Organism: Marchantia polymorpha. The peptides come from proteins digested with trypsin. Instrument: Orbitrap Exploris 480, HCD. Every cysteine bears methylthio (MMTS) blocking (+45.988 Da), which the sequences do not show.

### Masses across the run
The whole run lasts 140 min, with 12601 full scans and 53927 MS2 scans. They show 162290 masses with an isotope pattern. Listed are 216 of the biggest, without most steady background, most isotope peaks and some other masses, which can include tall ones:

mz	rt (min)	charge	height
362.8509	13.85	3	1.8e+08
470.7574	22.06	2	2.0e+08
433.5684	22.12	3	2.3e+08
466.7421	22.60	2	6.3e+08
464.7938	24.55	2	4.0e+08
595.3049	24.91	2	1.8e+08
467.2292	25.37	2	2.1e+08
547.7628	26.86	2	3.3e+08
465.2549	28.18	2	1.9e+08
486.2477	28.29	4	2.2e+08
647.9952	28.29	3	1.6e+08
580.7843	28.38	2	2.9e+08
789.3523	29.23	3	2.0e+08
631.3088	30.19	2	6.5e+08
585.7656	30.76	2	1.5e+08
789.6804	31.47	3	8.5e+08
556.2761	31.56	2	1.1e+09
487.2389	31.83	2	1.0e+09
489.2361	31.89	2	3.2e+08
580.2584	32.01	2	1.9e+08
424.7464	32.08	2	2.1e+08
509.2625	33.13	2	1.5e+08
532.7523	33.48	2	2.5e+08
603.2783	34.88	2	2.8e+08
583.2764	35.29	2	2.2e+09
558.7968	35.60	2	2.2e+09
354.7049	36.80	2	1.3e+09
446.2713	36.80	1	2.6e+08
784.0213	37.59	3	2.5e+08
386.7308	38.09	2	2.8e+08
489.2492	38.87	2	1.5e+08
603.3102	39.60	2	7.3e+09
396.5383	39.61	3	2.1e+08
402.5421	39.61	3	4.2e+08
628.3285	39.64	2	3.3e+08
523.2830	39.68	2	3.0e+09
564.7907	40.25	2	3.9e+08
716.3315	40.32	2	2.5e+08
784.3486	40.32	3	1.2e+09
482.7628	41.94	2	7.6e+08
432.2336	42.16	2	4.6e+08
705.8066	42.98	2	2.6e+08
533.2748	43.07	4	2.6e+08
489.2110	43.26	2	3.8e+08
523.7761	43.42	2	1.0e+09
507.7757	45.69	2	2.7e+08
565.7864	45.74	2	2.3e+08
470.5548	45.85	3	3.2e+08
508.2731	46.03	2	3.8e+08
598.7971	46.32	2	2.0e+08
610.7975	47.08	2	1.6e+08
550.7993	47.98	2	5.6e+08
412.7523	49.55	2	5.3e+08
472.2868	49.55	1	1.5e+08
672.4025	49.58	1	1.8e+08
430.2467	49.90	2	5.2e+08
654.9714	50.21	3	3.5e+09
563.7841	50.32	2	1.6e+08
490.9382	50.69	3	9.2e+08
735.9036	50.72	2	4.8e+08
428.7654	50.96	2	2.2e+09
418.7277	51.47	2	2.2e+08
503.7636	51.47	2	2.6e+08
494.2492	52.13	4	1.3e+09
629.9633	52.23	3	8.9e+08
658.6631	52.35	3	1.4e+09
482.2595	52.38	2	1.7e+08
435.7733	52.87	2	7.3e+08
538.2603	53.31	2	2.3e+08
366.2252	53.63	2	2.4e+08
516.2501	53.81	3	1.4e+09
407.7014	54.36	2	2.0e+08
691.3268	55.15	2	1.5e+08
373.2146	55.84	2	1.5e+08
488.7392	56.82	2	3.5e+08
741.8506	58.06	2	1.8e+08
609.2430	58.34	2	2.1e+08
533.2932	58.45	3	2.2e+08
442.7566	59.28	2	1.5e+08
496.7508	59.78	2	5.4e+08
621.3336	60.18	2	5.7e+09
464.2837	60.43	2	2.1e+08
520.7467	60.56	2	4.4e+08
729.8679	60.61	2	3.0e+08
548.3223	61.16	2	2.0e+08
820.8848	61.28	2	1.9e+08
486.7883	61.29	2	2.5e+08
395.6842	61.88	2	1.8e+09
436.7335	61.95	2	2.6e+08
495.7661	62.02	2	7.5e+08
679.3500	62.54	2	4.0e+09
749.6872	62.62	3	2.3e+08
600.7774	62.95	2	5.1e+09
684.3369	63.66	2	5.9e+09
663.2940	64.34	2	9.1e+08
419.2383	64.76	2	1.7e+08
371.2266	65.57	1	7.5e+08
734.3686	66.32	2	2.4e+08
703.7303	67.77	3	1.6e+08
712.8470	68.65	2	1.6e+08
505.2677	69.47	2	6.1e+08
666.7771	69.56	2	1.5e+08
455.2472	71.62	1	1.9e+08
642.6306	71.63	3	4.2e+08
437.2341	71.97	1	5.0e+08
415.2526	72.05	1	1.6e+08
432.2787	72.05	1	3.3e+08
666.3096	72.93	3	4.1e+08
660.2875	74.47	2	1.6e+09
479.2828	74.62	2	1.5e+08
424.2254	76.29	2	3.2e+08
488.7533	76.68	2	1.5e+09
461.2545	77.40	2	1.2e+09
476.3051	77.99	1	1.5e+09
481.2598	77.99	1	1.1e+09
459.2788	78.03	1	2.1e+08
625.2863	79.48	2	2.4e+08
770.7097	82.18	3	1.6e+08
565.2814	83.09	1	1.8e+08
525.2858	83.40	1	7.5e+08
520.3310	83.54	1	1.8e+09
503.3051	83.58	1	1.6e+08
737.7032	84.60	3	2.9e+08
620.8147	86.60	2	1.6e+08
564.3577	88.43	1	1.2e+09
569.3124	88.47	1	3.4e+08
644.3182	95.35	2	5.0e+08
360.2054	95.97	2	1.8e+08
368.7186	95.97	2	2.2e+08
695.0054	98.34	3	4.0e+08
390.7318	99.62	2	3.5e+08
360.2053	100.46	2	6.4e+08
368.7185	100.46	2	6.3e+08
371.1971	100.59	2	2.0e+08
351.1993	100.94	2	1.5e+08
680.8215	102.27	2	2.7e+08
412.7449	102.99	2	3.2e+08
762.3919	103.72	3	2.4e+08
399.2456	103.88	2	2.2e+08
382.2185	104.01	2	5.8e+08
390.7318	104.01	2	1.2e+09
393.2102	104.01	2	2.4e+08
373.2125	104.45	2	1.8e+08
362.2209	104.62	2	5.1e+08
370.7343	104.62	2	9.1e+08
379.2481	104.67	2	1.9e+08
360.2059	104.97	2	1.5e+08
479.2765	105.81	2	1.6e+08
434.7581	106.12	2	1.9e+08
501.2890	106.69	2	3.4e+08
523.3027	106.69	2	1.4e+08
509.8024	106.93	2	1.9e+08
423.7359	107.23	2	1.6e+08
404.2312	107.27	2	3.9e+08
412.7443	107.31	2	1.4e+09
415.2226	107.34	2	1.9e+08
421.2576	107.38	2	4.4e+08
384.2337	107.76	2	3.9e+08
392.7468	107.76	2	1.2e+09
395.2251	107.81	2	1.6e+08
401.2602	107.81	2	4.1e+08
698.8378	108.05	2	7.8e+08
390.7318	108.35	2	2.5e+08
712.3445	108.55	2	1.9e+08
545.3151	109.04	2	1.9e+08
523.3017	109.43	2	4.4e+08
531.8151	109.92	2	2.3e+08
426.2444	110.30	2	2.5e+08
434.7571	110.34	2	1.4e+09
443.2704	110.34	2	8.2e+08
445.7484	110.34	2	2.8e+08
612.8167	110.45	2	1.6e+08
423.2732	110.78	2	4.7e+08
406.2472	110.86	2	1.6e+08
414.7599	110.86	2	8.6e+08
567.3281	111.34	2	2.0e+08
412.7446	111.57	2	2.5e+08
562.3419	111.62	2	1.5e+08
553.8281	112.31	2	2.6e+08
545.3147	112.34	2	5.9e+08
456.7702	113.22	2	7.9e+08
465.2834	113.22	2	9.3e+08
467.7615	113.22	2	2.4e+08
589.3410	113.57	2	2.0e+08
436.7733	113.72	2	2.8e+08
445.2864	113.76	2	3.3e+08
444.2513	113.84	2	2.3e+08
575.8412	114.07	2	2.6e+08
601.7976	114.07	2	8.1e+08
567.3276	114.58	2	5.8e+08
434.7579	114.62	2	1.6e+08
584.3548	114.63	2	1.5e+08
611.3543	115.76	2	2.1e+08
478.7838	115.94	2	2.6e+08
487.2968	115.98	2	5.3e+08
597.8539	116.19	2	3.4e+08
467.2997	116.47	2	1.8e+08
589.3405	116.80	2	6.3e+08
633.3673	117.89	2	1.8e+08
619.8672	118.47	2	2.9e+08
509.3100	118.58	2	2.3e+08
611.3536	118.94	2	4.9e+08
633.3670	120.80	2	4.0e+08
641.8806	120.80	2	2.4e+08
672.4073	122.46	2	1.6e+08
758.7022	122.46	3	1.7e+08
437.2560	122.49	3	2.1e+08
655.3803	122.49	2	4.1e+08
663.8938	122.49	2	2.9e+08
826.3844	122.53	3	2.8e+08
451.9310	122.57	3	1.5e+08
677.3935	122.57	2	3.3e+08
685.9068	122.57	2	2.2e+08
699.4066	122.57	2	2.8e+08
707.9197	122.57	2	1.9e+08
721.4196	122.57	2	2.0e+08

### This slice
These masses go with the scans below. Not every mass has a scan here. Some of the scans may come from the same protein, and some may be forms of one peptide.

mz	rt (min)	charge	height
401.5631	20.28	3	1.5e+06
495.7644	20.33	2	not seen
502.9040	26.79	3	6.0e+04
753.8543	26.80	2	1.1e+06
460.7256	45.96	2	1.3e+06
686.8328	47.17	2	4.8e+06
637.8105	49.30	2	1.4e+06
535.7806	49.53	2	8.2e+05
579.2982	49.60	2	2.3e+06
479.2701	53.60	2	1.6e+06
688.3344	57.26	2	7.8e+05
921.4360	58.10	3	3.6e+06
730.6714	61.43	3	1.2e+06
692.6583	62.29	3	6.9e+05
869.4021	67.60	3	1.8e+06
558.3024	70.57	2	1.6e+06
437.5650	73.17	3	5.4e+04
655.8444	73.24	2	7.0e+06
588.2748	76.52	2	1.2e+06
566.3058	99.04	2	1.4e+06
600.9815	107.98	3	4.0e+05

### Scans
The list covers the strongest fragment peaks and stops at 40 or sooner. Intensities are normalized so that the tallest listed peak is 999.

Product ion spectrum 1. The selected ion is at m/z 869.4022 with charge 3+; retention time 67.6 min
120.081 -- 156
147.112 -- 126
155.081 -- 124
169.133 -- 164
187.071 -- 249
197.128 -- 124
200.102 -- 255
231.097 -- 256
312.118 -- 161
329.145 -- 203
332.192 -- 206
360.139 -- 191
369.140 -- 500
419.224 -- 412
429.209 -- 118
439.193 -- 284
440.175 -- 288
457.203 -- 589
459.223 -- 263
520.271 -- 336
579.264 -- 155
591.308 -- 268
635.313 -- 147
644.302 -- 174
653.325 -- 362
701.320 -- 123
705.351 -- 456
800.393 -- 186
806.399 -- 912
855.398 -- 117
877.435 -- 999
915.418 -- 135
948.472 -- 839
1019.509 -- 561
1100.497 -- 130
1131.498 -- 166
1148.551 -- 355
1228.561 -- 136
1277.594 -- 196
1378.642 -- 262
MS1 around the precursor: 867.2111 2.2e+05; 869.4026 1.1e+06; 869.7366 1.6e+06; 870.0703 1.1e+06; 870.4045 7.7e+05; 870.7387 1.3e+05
Best hit: QAEGAPVFDGQGATEEAAATNATSGQK (confidence 0.99)
Protein: WD repeat-containing protein 74 (AXG93_1842s1160, A0A176WGD3)
Fragment ions:
* 120.081 = imm. F
* 147.112 = y(1)
* 169.133 = int. PV-CO
* 187.071 = int. EG
* 197.128 = int. PV
* 200.102 = b(2)
* 231.097 = int. TE
* 312.118 = b(3)-NH3
* 329.145 = b(3)
* 332.192 = y(3)
* 360.139 = int. TEE
* 369.140 = b(4)-NH3
* 419.224 = y(4)
* 429.209 = a(5)
* 439.193 = b(5)-H2O
* 440.175 = b(5)-NH3
* 457.203 = b(5)
* 459.223 = int. PVFD
* 520.271 = y(5)
* 591.308 = y(6)
* 635.313 = b(7)-H2O
* 644.302 = int. PVFDGQ
* 653.325 = b(7)
* 705.351 = y(7)
* 800.393 = b(8)
* 806.399 = y(8)
* 877.435 = y(9)
* 915.418 = b(9)
* 948.472 = y(10)
* 1019.509 = y(11)
* 1100.497 = b(11)
* 1148.551 = y(12)
* 1228.561 = b(13)
* 1277.594 = y(13)
* 1378.642 = y(14)

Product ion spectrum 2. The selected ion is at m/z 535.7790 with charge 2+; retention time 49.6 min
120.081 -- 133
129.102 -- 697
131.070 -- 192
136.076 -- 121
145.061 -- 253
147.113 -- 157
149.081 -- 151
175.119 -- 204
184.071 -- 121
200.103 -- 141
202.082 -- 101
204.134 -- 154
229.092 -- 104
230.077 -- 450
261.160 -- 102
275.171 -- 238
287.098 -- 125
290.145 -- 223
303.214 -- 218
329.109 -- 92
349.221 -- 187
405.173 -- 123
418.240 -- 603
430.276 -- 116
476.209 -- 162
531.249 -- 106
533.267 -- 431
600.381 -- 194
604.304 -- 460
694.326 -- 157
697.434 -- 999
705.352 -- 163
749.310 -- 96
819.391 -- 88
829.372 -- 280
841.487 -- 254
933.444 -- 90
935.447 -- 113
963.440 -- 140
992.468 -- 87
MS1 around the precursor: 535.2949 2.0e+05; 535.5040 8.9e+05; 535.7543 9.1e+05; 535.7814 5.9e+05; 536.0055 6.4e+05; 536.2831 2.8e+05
Best hit: NDGSPGLAIAR (confidence 0.90)
Protein: WD repeat-containing protein 74 (AXG93_1842s1160, A0A176WGD3)
Fragment ions:
* 175.119 = y(1)
* 202.082 = a(2)
* 230.077 = b(2)
* 287.098 = b(3)
* 349.221 = y(7) 2+
* 430.276 = y(4)
* 600.381 = y(6)
* 697.434 = y(7)
* 841.487 = y(9)

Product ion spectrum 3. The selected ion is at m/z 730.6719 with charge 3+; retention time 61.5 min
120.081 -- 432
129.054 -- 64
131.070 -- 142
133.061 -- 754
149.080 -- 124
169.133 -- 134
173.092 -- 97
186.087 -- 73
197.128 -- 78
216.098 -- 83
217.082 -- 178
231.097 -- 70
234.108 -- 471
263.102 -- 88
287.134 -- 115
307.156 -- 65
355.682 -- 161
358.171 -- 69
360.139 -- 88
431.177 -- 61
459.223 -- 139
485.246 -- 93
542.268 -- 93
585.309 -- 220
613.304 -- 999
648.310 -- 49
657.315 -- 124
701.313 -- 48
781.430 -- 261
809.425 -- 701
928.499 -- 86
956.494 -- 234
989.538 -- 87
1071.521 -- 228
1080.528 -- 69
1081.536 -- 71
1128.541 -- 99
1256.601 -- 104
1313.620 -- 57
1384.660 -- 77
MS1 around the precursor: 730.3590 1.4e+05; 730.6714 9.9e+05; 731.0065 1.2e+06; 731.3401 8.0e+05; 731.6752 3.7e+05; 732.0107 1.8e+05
Best hit: RQAEGAPVFDGQGATEEAAATN (confidence 0.99)
Protein: WD repeat-containing protein 74 (AXG93_1842s1160, A0A176WGD3)
Fragment ions:
* 120.081 = imm. F
* 133.061 = y(1)
* 169.133 = int. PV-CO
* 173.092 = int. AT
* 186.087 = int. GQ
* 197.128 = int. PV
* 216.098 = y(2)-H2O
* 217.082 = y(2)-NH3
* 231.097 = int. TE
* 234.108 = y(2)
* 263.102 = int. FD
* 287.134 = y(3)-H2O
* 307.156 = b(6) 2+
* 355.682 = b(7) 2+
* 358.171 = y(4)-H2O
* 360.139 = int. TEE
* 431.177 = int. ATEE
* 459.223 = int. PVFD
* 485.246 = b(4)
* 542.268 = b(5)
* 585.309 = a(6)
* 613.304 = b(6)
* 648.310 = b(13)-H2O 2+
* 657.315 = b(13) 2+
* 781.430 = a(8)
* 809.425 = b(8)
* 928.499 = a(9)
* 956.494 = b(9)
* 1071.521 = b(10)
* 1128.541 = b(11)
* 1256.601 = b(12)
* 1313.620 = b(13)
* 1384.660 = b(14)

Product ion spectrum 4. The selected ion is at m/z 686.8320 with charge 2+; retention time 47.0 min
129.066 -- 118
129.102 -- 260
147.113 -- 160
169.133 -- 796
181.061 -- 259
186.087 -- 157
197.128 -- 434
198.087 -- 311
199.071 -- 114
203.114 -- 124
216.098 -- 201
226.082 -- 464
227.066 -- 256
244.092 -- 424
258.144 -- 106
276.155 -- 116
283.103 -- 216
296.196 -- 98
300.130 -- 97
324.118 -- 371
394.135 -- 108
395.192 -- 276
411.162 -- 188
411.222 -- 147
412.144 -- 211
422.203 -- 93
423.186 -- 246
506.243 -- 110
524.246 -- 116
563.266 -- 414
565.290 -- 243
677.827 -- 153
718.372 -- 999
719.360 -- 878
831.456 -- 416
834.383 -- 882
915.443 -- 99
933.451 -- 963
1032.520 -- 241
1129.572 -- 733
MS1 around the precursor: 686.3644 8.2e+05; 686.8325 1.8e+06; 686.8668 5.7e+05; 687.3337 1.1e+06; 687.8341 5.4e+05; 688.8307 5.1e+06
Best hit: QDPVVDGVGTEEK (confidence 0.99)
Protein: WD repeat-containing protein 74 (AXG93_1842s1160, A0A176WGD3)
Fragment ions:
* 129.102 = y(1)-H2O
* 147.113 = y(1)
* 169.133 = int. PV-CO
* 197.128 = int. PV
* 216.098 = a(2)
* 226.082 = b(2)-H2O
* 227.066 = b(2)-NH3
* 244.092 = b(2)
* 258.144 = y(2)-H2O
* 276.155 = y(2)
* 296.196 = int. PVV
* 324.118 = b(3)-NH3
* 411.222 = int. DPVV
* 422.203 = b(4)-H2O
* 423.186 = b(4)-NH3
* 506.243 = y(4)
* 563.266 = y(5)
* 565.290 = y(11) 2+
* 677.827 = precursor-H2O 2+
* 719.360 = y(7)
* 834.383 = y(8)
* 915.443 = y(9)-H2O
* 933.451 = y(9)
* 1032.520 = y(10)
* 1129.572 = y(11)

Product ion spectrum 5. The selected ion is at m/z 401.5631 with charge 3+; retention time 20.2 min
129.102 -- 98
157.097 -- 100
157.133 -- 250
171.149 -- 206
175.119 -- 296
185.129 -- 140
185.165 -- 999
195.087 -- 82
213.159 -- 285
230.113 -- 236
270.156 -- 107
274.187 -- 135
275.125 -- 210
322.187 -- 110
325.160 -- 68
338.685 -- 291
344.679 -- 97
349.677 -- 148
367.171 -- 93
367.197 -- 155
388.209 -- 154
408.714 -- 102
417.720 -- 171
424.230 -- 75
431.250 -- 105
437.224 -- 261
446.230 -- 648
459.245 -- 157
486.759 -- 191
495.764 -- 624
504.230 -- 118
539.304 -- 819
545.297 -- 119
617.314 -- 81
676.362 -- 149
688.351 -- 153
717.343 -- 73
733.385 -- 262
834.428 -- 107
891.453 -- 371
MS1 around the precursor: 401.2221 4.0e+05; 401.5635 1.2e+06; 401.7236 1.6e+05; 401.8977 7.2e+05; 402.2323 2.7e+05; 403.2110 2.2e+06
Best hit: IVVGTGHHQVR (confidence 0.99)
Protein: WD repeat-containing protein 74 (AXG93_1842s1160, A0A176WGD3)
Fragment ions:
* 129.102 = int. VG-CO
* 157.097 = int. VG
* 175.119 = y(1)
* 185.165 = a(2)
* 195.087 = int. GH
* 213.159 = b(2)
* 270.156 = y(4) 2+
* 274.187 = y(2)
* 275.125 = int. HH
* 338.685 = y(5) 2+
* 367.197 = y(6) 2+
* 408.714 = y(7)-H2O 2+
* 417.720 = y(7) 2+
* 437.224 = y(8)-H2O 2+
* 446.230 = y(8) 2+
* 486.759 = y(9)-H2O 2+
* 495.764 = y(9) 2+
* 539.304 = y(4)
* 545.297 = y(10) 2+
* 676.362 = y(5)
* 733.385 = y(6)
* 834.428 = y(7)
* 891.453 = y(8)

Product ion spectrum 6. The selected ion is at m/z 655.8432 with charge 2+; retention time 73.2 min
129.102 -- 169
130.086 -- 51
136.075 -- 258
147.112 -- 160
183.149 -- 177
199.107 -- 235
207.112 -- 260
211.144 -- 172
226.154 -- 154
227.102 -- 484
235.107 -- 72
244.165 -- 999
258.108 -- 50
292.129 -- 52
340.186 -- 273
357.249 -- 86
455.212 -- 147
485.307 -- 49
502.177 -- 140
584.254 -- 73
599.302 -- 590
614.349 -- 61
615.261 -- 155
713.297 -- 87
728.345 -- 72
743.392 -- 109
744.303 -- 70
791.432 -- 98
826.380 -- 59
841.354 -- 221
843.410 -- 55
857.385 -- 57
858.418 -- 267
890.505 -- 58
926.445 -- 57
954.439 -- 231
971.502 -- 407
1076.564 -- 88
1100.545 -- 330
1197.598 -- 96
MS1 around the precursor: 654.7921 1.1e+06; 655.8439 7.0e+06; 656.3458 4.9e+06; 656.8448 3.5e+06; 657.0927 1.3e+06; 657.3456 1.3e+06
Best hit: LPELDEEQIPK (confidence 0.99)
Protein: WD repeat-containing protein 74 (AXG93_1842s1160, A0A176WGD3)
Fragment ions:
* 129.102 = y(1)-H2O
* 130.086 = y(1)-NH3
* 147.112 = y(1)
* 183.149 = a(2)
* 199.107 = int. PE-CO
* 211.144 = b(2)
* 226.154 = y(2)-H2O
* 227.102 = int. PE
* 244.165 = y(2)
* 258.108 = int. EQ
* 340.186 = b(3)
* 357.249 = y(3)
* 455.212 = int. PELD
* 485.307 = y(4)
* 502.177 = int. DEEQ
* 584.254 = int. PELDE
* 599.302 = y(10) 2+
* 614.349 = y(5)
* 713.297 = int. PELDEE
* 743.392 = y(6)
* 826.380 = b(7)
* 858.418 = y(7)
* 926.445 = a(8)
* 954.439 = b(8)
* 971.502 = y(8)
* 1100.545 = y(9)
* 1197.598 = y(10)
Probable co-eluting peptide: AYGEVAETVIMK [z=2] - b(2) 235.107, b(3) 292.129, y(7) 791.432, y(8) 890.505, y(10) 1076.564

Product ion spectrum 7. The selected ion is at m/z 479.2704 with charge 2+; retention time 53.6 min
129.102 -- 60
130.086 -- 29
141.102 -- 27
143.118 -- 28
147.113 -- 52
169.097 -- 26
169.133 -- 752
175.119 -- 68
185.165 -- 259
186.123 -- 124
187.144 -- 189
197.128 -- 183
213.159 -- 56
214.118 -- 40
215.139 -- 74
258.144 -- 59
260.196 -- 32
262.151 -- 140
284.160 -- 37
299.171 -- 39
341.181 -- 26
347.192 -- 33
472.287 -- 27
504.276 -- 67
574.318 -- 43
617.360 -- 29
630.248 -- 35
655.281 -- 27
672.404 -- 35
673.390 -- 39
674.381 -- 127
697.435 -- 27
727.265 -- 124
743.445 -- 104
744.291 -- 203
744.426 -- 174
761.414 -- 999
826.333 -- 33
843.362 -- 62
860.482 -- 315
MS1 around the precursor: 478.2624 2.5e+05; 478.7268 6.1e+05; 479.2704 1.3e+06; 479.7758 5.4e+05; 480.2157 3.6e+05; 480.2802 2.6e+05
Best hit: PVSGLLESR (confidence 0.99)
Protein: WD repeat-containing protein 74 (AXG93_1842s1160, A0A176WGD3)
Fragment ions:
* 169.133 = a(2)
* 175.119 = y(1)
* 197.128 = b(2)
* 258.144 = int. SGL
* 262.151 = y(2)
* 284.160 = b(3)
* 341.181 = b(4)
* 504.276 = y(4)
* 617.360 = y(5)
* 674.381 = y(6)
* 761.414 = y(7)
* 860.482 = y(8)

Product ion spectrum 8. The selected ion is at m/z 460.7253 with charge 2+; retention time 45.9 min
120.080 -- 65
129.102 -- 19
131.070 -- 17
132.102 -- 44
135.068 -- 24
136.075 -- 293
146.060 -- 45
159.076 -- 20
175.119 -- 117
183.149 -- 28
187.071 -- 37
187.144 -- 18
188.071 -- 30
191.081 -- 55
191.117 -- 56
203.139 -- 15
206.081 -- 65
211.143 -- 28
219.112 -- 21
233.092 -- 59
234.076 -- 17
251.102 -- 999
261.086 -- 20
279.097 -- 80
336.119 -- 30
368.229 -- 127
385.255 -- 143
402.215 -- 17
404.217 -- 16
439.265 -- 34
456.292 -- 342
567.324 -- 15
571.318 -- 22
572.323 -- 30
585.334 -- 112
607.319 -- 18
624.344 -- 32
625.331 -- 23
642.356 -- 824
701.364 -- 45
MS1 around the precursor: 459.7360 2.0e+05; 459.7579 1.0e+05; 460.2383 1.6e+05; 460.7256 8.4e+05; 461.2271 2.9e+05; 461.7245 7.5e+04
Best hit: DYGEAPIR (confidence 0.99)
Protein: WD repeat-containing protein 74 (AXG93_1842s1160, A0A176WGD3)
Fragment ions:
* 136.075 = imm. Y
* 159.076 = int. GE-CO
* 175.119 = y(1)
* 183.149 = int. PI-CO
* 187.071 = int. GE
* 211.143 = int. PI
* 251.102 = a(2)
* 261.086 = b(2)-H2O
* 279.097 = b(2)
* 336.119 = b(3)
* 368.229 = y(3)-NH3
* 385.255 = y(3)
* 439.265 = y(4)-NH3
* 456.292 = y(4)
* 567.324 = y(5)-H2O
* 585.334 = y(5)
* 624.344 = y(6)-H2O
* 625.331 = y(6)-NH3
* 642.356 = y(6)

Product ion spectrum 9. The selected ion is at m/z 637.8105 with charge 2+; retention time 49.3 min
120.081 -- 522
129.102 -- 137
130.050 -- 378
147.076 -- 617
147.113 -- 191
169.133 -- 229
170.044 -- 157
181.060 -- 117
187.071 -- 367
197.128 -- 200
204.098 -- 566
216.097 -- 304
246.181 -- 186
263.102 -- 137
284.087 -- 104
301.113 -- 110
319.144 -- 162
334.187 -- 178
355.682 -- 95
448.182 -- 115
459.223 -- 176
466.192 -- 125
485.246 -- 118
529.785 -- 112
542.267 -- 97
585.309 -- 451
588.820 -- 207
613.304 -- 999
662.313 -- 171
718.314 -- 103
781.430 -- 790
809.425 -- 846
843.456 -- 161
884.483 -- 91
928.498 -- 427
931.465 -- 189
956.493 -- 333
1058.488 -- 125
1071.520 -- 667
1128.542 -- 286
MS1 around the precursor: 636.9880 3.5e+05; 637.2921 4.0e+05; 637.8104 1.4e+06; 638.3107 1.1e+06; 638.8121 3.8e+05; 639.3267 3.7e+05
Compared with scan 3, the neutral mass is about 915.39 Da lighter. Shared peaks include that scan's b(4), b(5), b(6), b(7) 2+, b(8), b(9), b(10) and b(11).
Best hit: RQAEGAPVFDGQ (confidence 0.99)
Protein: WD repeat-containing protein 74 (AXG93_1842s1160, A0A176WGD3)
Fragment ions:
* 120.081 = imm. F
* 130.050 = y(1)-NH3
* 147.076 = y(1)
* 169.133 = int. PV-CO
* 187.071 = y(2)-NH3
* 197.128 = int. PV
* 204.098 = y(2)
* 263.102 = int. FD
* 301.113 = y(3)-H2O
* 355.682 = b(7) 2+
* 448.182 = y(4)-H2O
* 459.223 = int. PVFD
* 466.192 = y(4)
* 485.246 = b(4)
* 542.267 = b(5)
* 585.309 = a(6)
* 613.304 = b(6)
* 662.313 = y(6)
* 781.430 = a(8)
* 809.425 = b(8)
* 928.498 = a(9)
* 956.493 = b(9)
* 1071.520 = b(10)
* 1128.542 = b(11)

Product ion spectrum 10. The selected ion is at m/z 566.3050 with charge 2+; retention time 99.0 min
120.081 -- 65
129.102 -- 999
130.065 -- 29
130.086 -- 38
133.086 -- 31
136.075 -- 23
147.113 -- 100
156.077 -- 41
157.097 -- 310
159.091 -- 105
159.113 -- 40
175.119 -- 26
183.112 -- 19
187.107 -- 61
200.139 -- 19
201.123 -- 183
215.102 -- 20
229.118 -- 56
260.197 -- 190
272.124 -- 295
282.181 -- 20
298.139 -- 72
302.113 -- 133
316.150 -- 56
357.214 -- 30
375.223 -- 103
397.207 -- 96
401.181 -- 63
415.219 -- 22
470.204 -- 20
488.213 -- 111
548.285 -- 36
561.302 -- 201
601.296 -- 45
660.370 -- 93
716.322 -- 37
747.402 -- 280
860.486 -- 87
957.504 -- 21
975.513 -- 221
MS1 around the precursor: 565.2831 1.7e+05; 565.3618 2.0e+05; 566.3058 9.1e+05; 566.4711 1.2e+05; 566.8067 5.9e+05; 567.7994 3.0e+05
Best hit: GVDLSVWDIK (confidence 0.99)
Protein: WD repeat-containing protein 74 (AXG93_1842s1160, A0A176WGD3)
Fragment ions:
* 129.102 = a(2)
* 130.086 = y(1)-NH3
* 147.113 = y(1)
* 157.097 = b(2)
* 159.091 = imm. W
* 159.113 = int. SV-CO
* 183.112 = int. LS-H2O
* 187.107 = int. SV
* 201.123 = int. LS
* 215.102 = int. VD
* 229.118 = int. DL
* 260.197 = y(2)
* 272.124 = b(3)
* 298.139 = int. DLS-H2O
* 302.113 = int. WD
* 316.150 = int. DLS
* 357.214 = y(3)-H2O
* 375.223 = y(3)
* 401.181 = int. VWD
* 415.219 = int. VDLS
* 488.213 = int. SVWD
* 561.302 = y(4)
* 660.370 = y(5)
* 747.402 = y(6)
* 860.486 = y(7)
* 957.504 = y(8)-H2O
* 975.513 = y(8)

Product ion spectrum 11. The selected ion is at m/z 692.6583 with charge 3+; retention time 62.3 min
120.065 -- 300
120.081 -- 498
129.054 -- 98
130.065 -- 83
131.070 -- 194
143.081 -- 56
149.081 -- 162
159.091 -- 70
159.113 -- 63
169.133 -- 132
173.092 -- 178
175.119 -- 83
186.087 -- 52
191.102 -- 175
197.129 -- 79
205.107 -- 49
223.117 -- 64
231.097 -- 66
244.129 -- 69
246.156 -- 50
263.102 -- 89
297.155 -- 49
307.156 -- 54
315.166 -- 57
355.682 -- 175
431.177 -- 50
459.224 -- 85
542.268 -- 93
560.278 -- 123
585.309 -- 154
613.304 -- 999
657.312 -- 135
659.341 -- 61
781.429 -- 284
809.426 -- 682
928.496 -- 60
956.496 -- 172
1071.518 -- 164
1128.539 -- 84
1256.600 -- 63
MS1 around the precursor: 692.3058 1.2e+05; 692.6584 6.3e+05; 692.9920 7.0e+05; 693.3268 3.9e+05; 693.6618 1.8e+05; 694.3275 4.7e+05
Against scan 3, this peptide measures about 114.04 Da lighter. Shared peaks include scan 3's b(6) 2+, b(7) 2+, b(8), b(9), b(10), b(11), b(12) and b(13) 2+. Moved by the same mass: that scan's y(2) to 120.065 (y(1) here).
Best hit: RQAEGAPVFDGQGATEEAAAT (confidence 0.99)
Protein: WD repeat-containing protein 74 (AXG93_1842s1160, A0A176WGD3)
Fragment ions:
* 120.065 = y(1)
* 120.081 = imm. F
* 143.081 = int. AA
* 169.133 = int. PV-CO
* 173.092 = y(2)-H2O
* 186.087 = int. GQ
* 191.102 = y(2)
* 197.129 = int. PV
* 231.097 = int. TE
* 244.129 = y(3)-H2O
* 263.102 = int. FD
* 307.156 = b(6) 2+
* 315.166 = y(4)-H2O
* 355.682 = b(7) 2+
* 431.177 = int. ATEE
* 459.224 = int. PVFD
* 542.268 = b(5)
* 585.309 = a(6)
* 613.304 = b(6)
* 657.312 = b(13) 2+
* 781.429 = a(8)
* 809.426 = b(8)
* 928.496 = a(9)
* 956.496 = b(9)
* 1071.518 = b(10)
* 1128.539 = b(11)
* 1256.600 = b(12)

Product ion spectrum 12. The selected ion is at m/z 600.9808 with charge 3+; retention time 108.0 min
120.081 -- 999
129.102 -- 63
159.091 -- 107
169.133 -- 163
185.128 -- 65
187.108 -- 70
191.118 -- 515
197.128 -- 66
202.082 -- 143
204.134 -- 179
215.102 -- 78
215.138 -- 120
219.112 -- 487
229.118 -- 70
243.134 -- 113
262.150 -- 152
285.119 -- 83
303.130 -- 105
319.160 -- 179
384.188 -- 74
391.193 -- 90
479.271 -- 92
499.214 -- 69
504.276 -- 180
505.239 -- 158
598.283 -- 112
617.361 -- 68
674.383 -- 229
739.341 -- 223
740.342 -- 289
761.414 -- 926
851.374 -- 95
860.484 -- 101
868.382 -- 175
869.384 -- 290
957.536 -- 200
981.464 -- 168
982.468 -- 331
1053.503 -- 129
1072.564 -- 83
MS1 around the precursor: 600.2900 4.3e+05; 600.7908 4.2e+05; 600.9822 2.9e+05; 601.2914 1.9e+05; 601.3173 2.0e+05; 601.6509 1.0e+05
Relative to scan 7, the neutral mass is about 843.39 Da heavier. Recurring here: that scan's y(2), y(4), y(5), y(6), y(7) and y(8).
Best hit: SNTVDVIDPVSGLLESR (confidence 0.99)
Protein: WD repeat-containing protein 74 (AXG93_1842s1160, A0A176WGD3)
Fragment ions:
* 202.082 = b(2)
* 262.150 = y(2)
* 285.119 = b(3)-H2O
* 303.130 = b(3)
* 384.188 = b(4)-H2O
* 391.193 = y(3)
* 479.271 = y(9) 2+
* 499.214 = b(5)-H2O
* 504.276 = y(4)
* 598.283 = b(6)-H2O
* 617.361 = y(5)
* 674.383 = y(6)
* 761.414 = y(7)
* 860.484 = y(8)
* 957.536 = y(9)
* 1072.564 = y(10)
Probable co-eluting peptide: FALESFWDGK [z=2] - y(2) 204.134, b(2) 219.112, y(3) 319.160, y(4) 505.239, y(6) 739.341, y(7) 868.382, y(8) 981.464

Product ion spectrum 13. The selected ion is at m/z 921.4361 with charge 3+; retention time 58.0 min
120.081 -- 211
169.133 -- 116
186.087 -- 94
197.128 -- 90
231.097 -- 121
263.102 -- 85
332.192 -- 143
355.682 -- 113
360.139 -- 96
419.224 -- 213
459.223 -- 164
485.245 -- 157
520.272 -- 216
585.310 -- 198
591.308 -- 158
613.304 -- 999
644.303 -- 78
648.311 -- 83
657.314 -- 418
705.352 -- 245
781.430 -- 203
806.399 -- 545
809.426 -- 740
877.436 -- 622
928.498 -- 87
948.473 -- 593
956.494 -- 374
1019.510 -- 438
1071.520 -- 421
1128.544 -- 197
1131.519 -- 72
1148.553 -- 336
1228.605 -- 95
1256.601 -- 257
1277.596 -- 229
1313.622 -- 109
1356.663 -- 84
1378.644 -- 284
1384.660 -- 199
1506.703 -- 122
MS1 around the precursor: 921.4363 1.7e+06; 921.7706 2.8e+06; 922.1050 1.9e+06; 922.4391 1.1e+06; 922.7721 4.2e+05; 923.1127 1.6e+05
Against scan 1, this peptide measures about 156.10 Da heavier. Shared peaks include scan 1's y(7), y(8), y(9), y(10), y(11), y(12), y(13) and y(14). Moved by the same mass: scan 1's b(3) to 485.245 (b(4) here), b(5) to 613.304 (b(6) here), b(7) to 809.426 (b(8) here), b(8) to 956.494 (b(9) here), b(9) to 1071.520 (b(10) here).
Best hit: RQAEGAPVFDGQGATEEAAATNATSGQK (confidence 0.99)
Protein: WD repeat-containing protein 74 (AXG93_1842s1160, A0A176WGD3)
Fragment ions:
* 120.081 = imm. F
* 169.133 = int. PV-CO
* 186.087 = int. GQ
* 197.128 = int. PV
* 231.097 = int. TE
* 263.102 = int. FD
* 332.192 = y(3)
* 355.682 = b(7) 2+
* 360.139 = int. TEE
* 419.224 = y(4)
* 459.223 = int. PVFD
* 485.245 = b(4)
* 520.272 = y(5)
* 585.310 = a(6)
* 591.308 = y(6)
* 613.304 = b(6)
* 644.303 = int. PVFDGQ
* 648.311 = b(13)-H2O 2+
* 657.314 = b(13) 2+
* 705.352 = y(7)
* 781.430 = a(8)
* 806.399 = y(8)
* 809.426 = b(8)
* 877.436 = y(9)
* 928.498 = a(9)
* 948.473 = y(10)
* 956.494 = b(9)
* 1019.510 = y(11)
* 1071.520 = b(10)
* 1128.544 = b(11)
* 1131.519 = y(12)-NH3
* 1148.553 = y(12)
* 1228.605 = a(12)
* 1256.601 = b(12)
* 1277.596 = y(13)
* 1313.622 = b(13)
* 1356.663 = a(14)
* 1378.644 = y(14)
* 1384.660 = b(14)
* 1506.703 = y(16)

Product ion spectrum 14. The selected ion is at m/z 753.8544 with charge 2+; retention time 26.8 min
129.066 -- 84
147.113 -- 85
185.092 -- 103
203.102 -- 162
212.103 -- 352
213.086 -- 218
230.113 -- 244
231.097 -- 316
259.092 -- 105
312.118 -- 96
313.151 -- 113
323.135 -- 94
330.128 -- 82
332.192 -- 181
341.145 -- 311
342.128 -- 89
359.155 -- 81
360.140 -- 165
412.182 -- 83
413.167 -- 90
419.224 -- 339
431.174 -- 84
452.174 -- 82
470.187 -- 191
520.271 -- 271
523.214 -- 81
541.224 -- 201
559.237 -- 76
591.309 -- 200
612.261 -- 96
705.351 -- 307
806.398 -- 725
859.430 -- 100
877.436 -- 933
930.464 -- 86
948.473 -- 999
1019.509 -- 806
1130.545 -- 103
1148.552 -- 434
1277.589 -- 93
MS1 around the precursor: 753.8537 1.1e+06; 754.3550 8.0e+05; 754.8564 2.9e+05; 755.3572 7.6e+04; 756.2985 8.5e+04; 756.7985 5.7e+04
Relative to scan 1, the neutral mass is about 1099.49 Da lighter. The peaks in common include that scan's y(6), y(7), y(8), y(9), y(10), y(11), y(12) and y(13). Moved by the same mass: that scan's b(13) to 129.066 (b(2) here).
Best hit: GATEEAAATNATSGQK (confidence 0.99)
Protein: WD repeat-containing protein 74 (AXG93_1842s1160, A0A176WGD3)
Fragment ions:
* 129.066 = b(2)
* 147.113 = y(1)
* 203.102 = int. TE-CO
* 212.103 = b(3)-H2O
* 213.086 = int. TE-H2O
* 230.113 = b(3)
* 231.097 = int. TE
* 259.092 = int. EE
* 312.118 = int. EEA-H2O
* 330.128 = int. EEA
* 332.192 = y(3)
* 341.145 = b(4)-H2O
* 342.128 = int. TEE-H2O
* 359.155 = b(4)
* 360.140 = int. TEE
* 419.224 = y(4)
* 431.174 = int. ATEE
* 470.187 = b(5)-H2O
* 520.271 = y(5)
* 541.224 = b(6)-H2O
* 559.237 = b(6)
* 591.309 = y(6)
* 612.261 = b(7)-H2O
* 705.351 = y(7)
* 806.398 = y(8)
* 859.430 = y(9)-H2O
* 877.436 = y(9)
* 930.464 = y(10)-H2O
* 948.473 = y(10)
* 1019.509 = y(11)
* 1130.545 = y(12)-H2O
* 1148.552 = y(12)
* 1277.589 = y(13)

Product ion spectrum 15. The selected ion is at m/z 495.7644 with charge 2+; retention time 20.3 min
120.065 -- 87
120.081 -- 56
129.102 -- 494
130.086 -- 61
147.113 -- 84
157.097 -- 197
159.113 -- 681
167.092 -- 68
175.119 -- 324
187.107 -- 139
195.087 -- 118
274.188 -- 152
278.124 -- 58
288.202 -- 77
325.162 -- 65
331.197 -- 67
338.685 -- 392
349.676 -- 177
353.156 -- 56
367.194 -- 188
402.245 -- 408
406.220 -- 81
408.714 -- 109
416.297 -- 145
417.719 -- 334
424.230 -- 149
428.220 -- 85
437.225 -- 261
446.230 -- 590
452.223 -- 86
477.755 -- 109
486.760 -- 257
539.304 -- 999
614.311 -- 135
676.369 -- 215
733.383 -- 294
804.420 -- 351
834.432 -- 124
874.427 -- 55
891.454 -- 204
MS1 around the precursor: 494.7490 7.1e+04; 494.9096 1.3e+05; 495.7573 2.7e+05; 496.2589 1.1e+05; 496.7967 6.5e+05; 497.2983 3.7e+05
Against scan 5, the neutral mass is about 212.15 Da lighter. Shared peaks include that scan's y(5), y(5) 2+, y(6), y(6) 2+, y(7), y(7) 2+, y(8) and y(8) 2+.
Best hit: VGTGHHQVR (confidence 0.99)
Protein: WD repeat-containing protein 74 (AXG93_1842s1160, A0A176WGD3)
Fragment ions:
* 129.102 = a(2)
* 157.097 = b(2)
* 167.092 = int. GH-CO
* 175.119 = y(1)
* 195.087 = int. GH
* 274.188 = y(2)
* 338.685 = y(5) 2+
* 353.156 = int. GTGH
* 367.194 = y(6) 2+
* 402.245 = y(3)
* 417.719 = y(7) 2+
* 424.230 = a(5)
* 437.225 = y(8)-H2O 2+
* 446.230 = y(8) 2+
* 452.223 = b(5)
* 486.760 = precursor-H2O 2+
* 539.304 = y(4)
* 676.369 = y(5)
* 733.383 = y(6)
* 834.432 = y(7)
* 874.427 = y(8)-NH3
* 891.454 = y(8)

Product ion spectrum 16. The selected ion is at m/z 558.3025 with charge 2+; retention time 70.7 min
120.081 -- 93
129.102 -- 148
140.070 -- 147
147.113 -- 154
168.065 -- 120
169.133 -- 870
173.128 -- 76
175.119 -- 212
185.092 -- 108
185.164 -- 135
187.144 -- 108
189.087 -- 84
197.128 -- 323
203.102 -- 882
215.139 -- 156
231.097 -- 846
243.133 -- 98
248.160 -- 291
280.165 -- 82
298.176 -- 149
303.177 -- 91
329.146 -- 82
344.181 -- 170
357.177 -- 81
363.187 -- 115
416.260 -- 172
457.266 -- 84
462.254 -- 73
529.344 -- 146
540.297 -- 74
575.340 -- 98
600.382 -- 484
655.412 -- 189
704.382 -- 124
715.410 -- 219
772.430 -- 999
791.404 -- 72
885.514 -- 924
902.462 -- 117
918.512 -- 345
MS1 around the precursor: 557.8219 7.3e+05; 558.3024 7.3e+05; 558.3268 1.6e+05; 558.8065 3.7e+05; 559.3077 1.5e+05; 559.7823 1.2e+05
Best hit: TELGDAILQR (confidence 0.99)
Protein: WD repeat-containing protein 74 (AXG93_1842s1160, A0A176WGD3)
Fragment ions:
* 175.119 = y(1)
* 203.102 = a(2)
* 215.139 = int. EL-CO
* 231.097 = b(2)
* 243.133 = int. EL
* 303.177 = y(2)
* 344.181 = b(3)
* 357.177 = int. LGDA
* 416.260 = y(3)
* 529.344 = y(4)
* 600.382 = y(5)
* 715.410 = y(6)
* 772.430 = y(7)
* 885.514 = y(8)

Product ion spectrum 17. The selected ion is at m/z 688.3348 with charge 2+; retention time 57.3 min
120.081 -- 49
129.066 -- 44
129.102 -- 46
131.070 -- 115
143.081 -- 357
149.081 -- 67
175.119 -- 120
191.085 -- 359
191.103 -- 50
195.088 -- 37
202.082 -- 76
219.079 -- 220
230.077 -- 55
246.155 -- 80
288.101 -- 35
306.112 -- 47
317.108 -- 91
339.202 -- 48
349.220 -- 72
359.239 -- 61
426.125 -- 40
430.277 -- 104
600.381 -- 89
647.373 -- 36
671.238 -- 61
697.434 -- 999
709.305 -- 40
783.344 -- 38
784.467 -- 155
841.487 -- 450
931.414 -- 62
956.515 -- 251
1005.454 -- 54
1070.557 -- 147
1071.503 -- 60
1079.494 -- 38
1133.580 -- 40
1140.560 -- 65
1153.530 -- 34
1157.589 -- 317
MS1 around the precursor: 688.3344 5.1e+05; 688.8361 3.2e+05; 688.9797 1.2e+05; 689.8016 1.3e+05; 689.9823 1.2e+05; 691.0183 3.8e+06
Relative to scan 2, the neutral mass is about 305.11 Da heavier. Shared peaks include that scan's y(1), y(4), y(6), y(7), y(7) 2+ and y(9).
Best hit: SMSNDGSPGLAIAR (confidence 0.99)
Protein: WD repeat-containing protein 74 (AXG93_1842s1160, A0A176WGD3)
Fragment ions:
* 175.119 = y(1)
* 191.085 = a(2)
* 202.082 = int. SN
* 219.079 = b(2)
* 230.077 = int. ND
* 246.155 = y(2)
* 288.101 = b(3)-H2O
* 306.112 = b(3)
* 317.108 = int. SND
* 339.202 = int. PGLA
* 349.220 = y(7) 2+
* 359.239 = y(3)
* 430.277 = y(4)
* 600.381 = y(6)
* 697.434 = y(7)
* 784.467 = y(8)
* 841.487 = y(9)
* 956.515 = y(10)
* 1070.557 = y(11)
* 1140.560 = y(12)-NH3
* 1157.589 = y(12)

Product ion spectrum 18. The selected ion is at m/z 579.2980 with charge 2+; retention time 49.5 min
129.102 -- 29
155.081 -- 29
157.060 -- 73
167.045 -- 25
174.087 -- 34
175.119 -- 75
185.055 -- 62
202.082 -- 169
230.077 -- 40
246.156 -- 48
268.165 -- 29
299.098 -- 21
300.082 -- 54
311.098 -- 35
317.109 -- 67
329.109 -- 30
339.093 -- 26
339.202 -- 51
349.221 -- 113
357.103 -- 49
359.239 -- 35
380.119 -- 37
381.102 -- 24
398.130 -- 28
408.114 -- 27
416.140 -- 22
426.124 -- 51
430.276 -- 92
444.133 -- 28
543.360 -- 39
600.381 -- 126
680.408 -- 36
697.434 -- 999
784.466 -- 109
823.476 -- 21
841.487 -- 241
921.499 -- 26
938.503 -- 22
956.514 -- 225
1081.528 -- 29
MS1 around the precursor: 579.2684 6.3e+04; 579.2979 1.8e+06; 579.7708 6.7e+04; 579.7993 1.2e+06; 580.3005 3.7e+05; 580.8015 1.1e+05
Compared with scan 2, the neutral mass is about 87.04 Da heavier. Shared peaks include scan 2's y(1), y(4), y(6), y(7), y(7) 2+ and y(9). Moved by the same mass: that scan's b(2) to 317.109 (b(3) here).
Best hit: SNDGSPGLAIAR (confidence 0.99)
Protein: WD repeat-containing protein 74 (AXG93_1842s1160, A0A176WGD3)
Fragment ions:
* 155.081 = int. PG
* 174.087 = a(2)
* 175.119 = y(1)
* 185.055 = b(2)-NH3
* 202.082 = b(2)
* 230.077 = int. ND
* 246.156 = y(2)
* 268.165 = int. PGL
* 299.098 = b(3)-H2O
* 300.082 = b(3)-NH3
* 317.109 = b(3)
* 339.202 = int. PGLA
* 349.221 = y(7) 2+
* 357.103 = b(4)-NH3
* 359.239 = y(3)
* 430.276 = y(4)
* 444.133 = b(5)-NH3
* 543.360 = y(5)
* 600.381 = y(6)
* 680.408 = y(7)-NH3
* 697.434 = y(7)
* 784.466 = y(8)
* 823.476 = y(9)-H2O
* 841.487 = y(9)
* 938.503 = y(10)-H2O
* 956.514 = y(10)

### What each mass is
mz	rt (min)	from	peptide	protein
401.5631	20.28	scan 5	IVVGTGHHQVR	WD repeat-containing protein 74 (A0A176WGD3)
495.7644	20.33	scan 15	VGTGHHQVR	WD repeat-containing protein 74 (A0A176WGD3)
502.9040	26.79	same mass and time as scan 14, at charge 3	GATEEAAATNATSGQK	WD repeat-containing protein 74 (A0A176WGD3)
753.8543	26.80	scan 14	GATEEAAATNATSGQK	WD repeat-containing protein 74 (A0A176WGD3)
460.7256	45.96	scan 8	DYGEAPIR	WD repeat-containing protein 74 (A0A176WGD3)
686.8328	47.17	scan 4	QDPVVDGVGTEEK	WD repeat-containing protein 74 (A0A176WGD3)
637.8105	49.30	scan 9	RQAEGAPVFDGQ	WD repeat-containing protein 74 (A0A176WGD3)
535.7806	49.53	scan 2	NDGSPGLAIAR	WD repeat-containing protein 74 (A0A176WGD3)
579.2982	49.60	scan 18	SNDGSPGLAIAR	WD repeat-containing protein 74 (A0A176WGD3)
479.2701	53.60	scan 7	PVSGLLESR	WD repeat-containing protein 74 (A0A176WGD3)
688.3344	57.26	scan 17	SMSNDGSPGLAIAR	WD repeat-containing protein 74 (A0A176WGD3)
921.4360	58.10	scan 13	RQAEGAPVFDGQGATEEAAATNATSGQK	WD repeat-containing protein 74 (A0A176WGD3)
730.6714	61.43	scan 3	RQAEGAPVFDGQGATEEAAATN	WD repeat-containing protein 74 (A0A176WGD3)
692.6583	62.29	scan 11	RQAEGAPVFDGQGATEEAAAT	WD repeat-containing protein 74 (A0A176WGD3)
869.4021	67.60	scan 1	QAEGAPVFDGQGATEEAAATNATSGQK	WD repeat-containing protein 74 (A0A176WGD3)
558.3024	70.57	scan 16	TELGDAILQR	WD repeat-containing protein 74 (A0A176WGD3)
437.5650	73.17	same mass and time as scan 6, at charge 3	LPELDEEQIPK	WD repeat-containing protein 74 (A0A176WGD3)
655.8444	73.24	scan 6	LPELDEEQIPK	WD repeat-containing protein 74 (A0A176WGD3)
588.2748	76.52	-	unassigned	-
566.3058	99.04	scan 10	GVDLSVWDIK	WD repeat-containing protein 74 (A0A176WGD3)
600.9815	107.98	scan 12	SNTVDVIDPVSGLLESR	WD repeat-containing protein 74 (A0A176WGD3)

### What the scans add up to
- Scans 1, 2, 3, 4, 5, 6, 7, 8, 9, 10, 11, 12, 13, 14, 15, 16, 17 and 18: 18 peptides of WD repeat-containing protein 74 (AXG93_1842s1160, A0A176WGD3). These scans cover residues 74-87, 89-105, 145-165, 199-208, 245-255, 270-277, 410-437 and 447-459 of its 482 residues.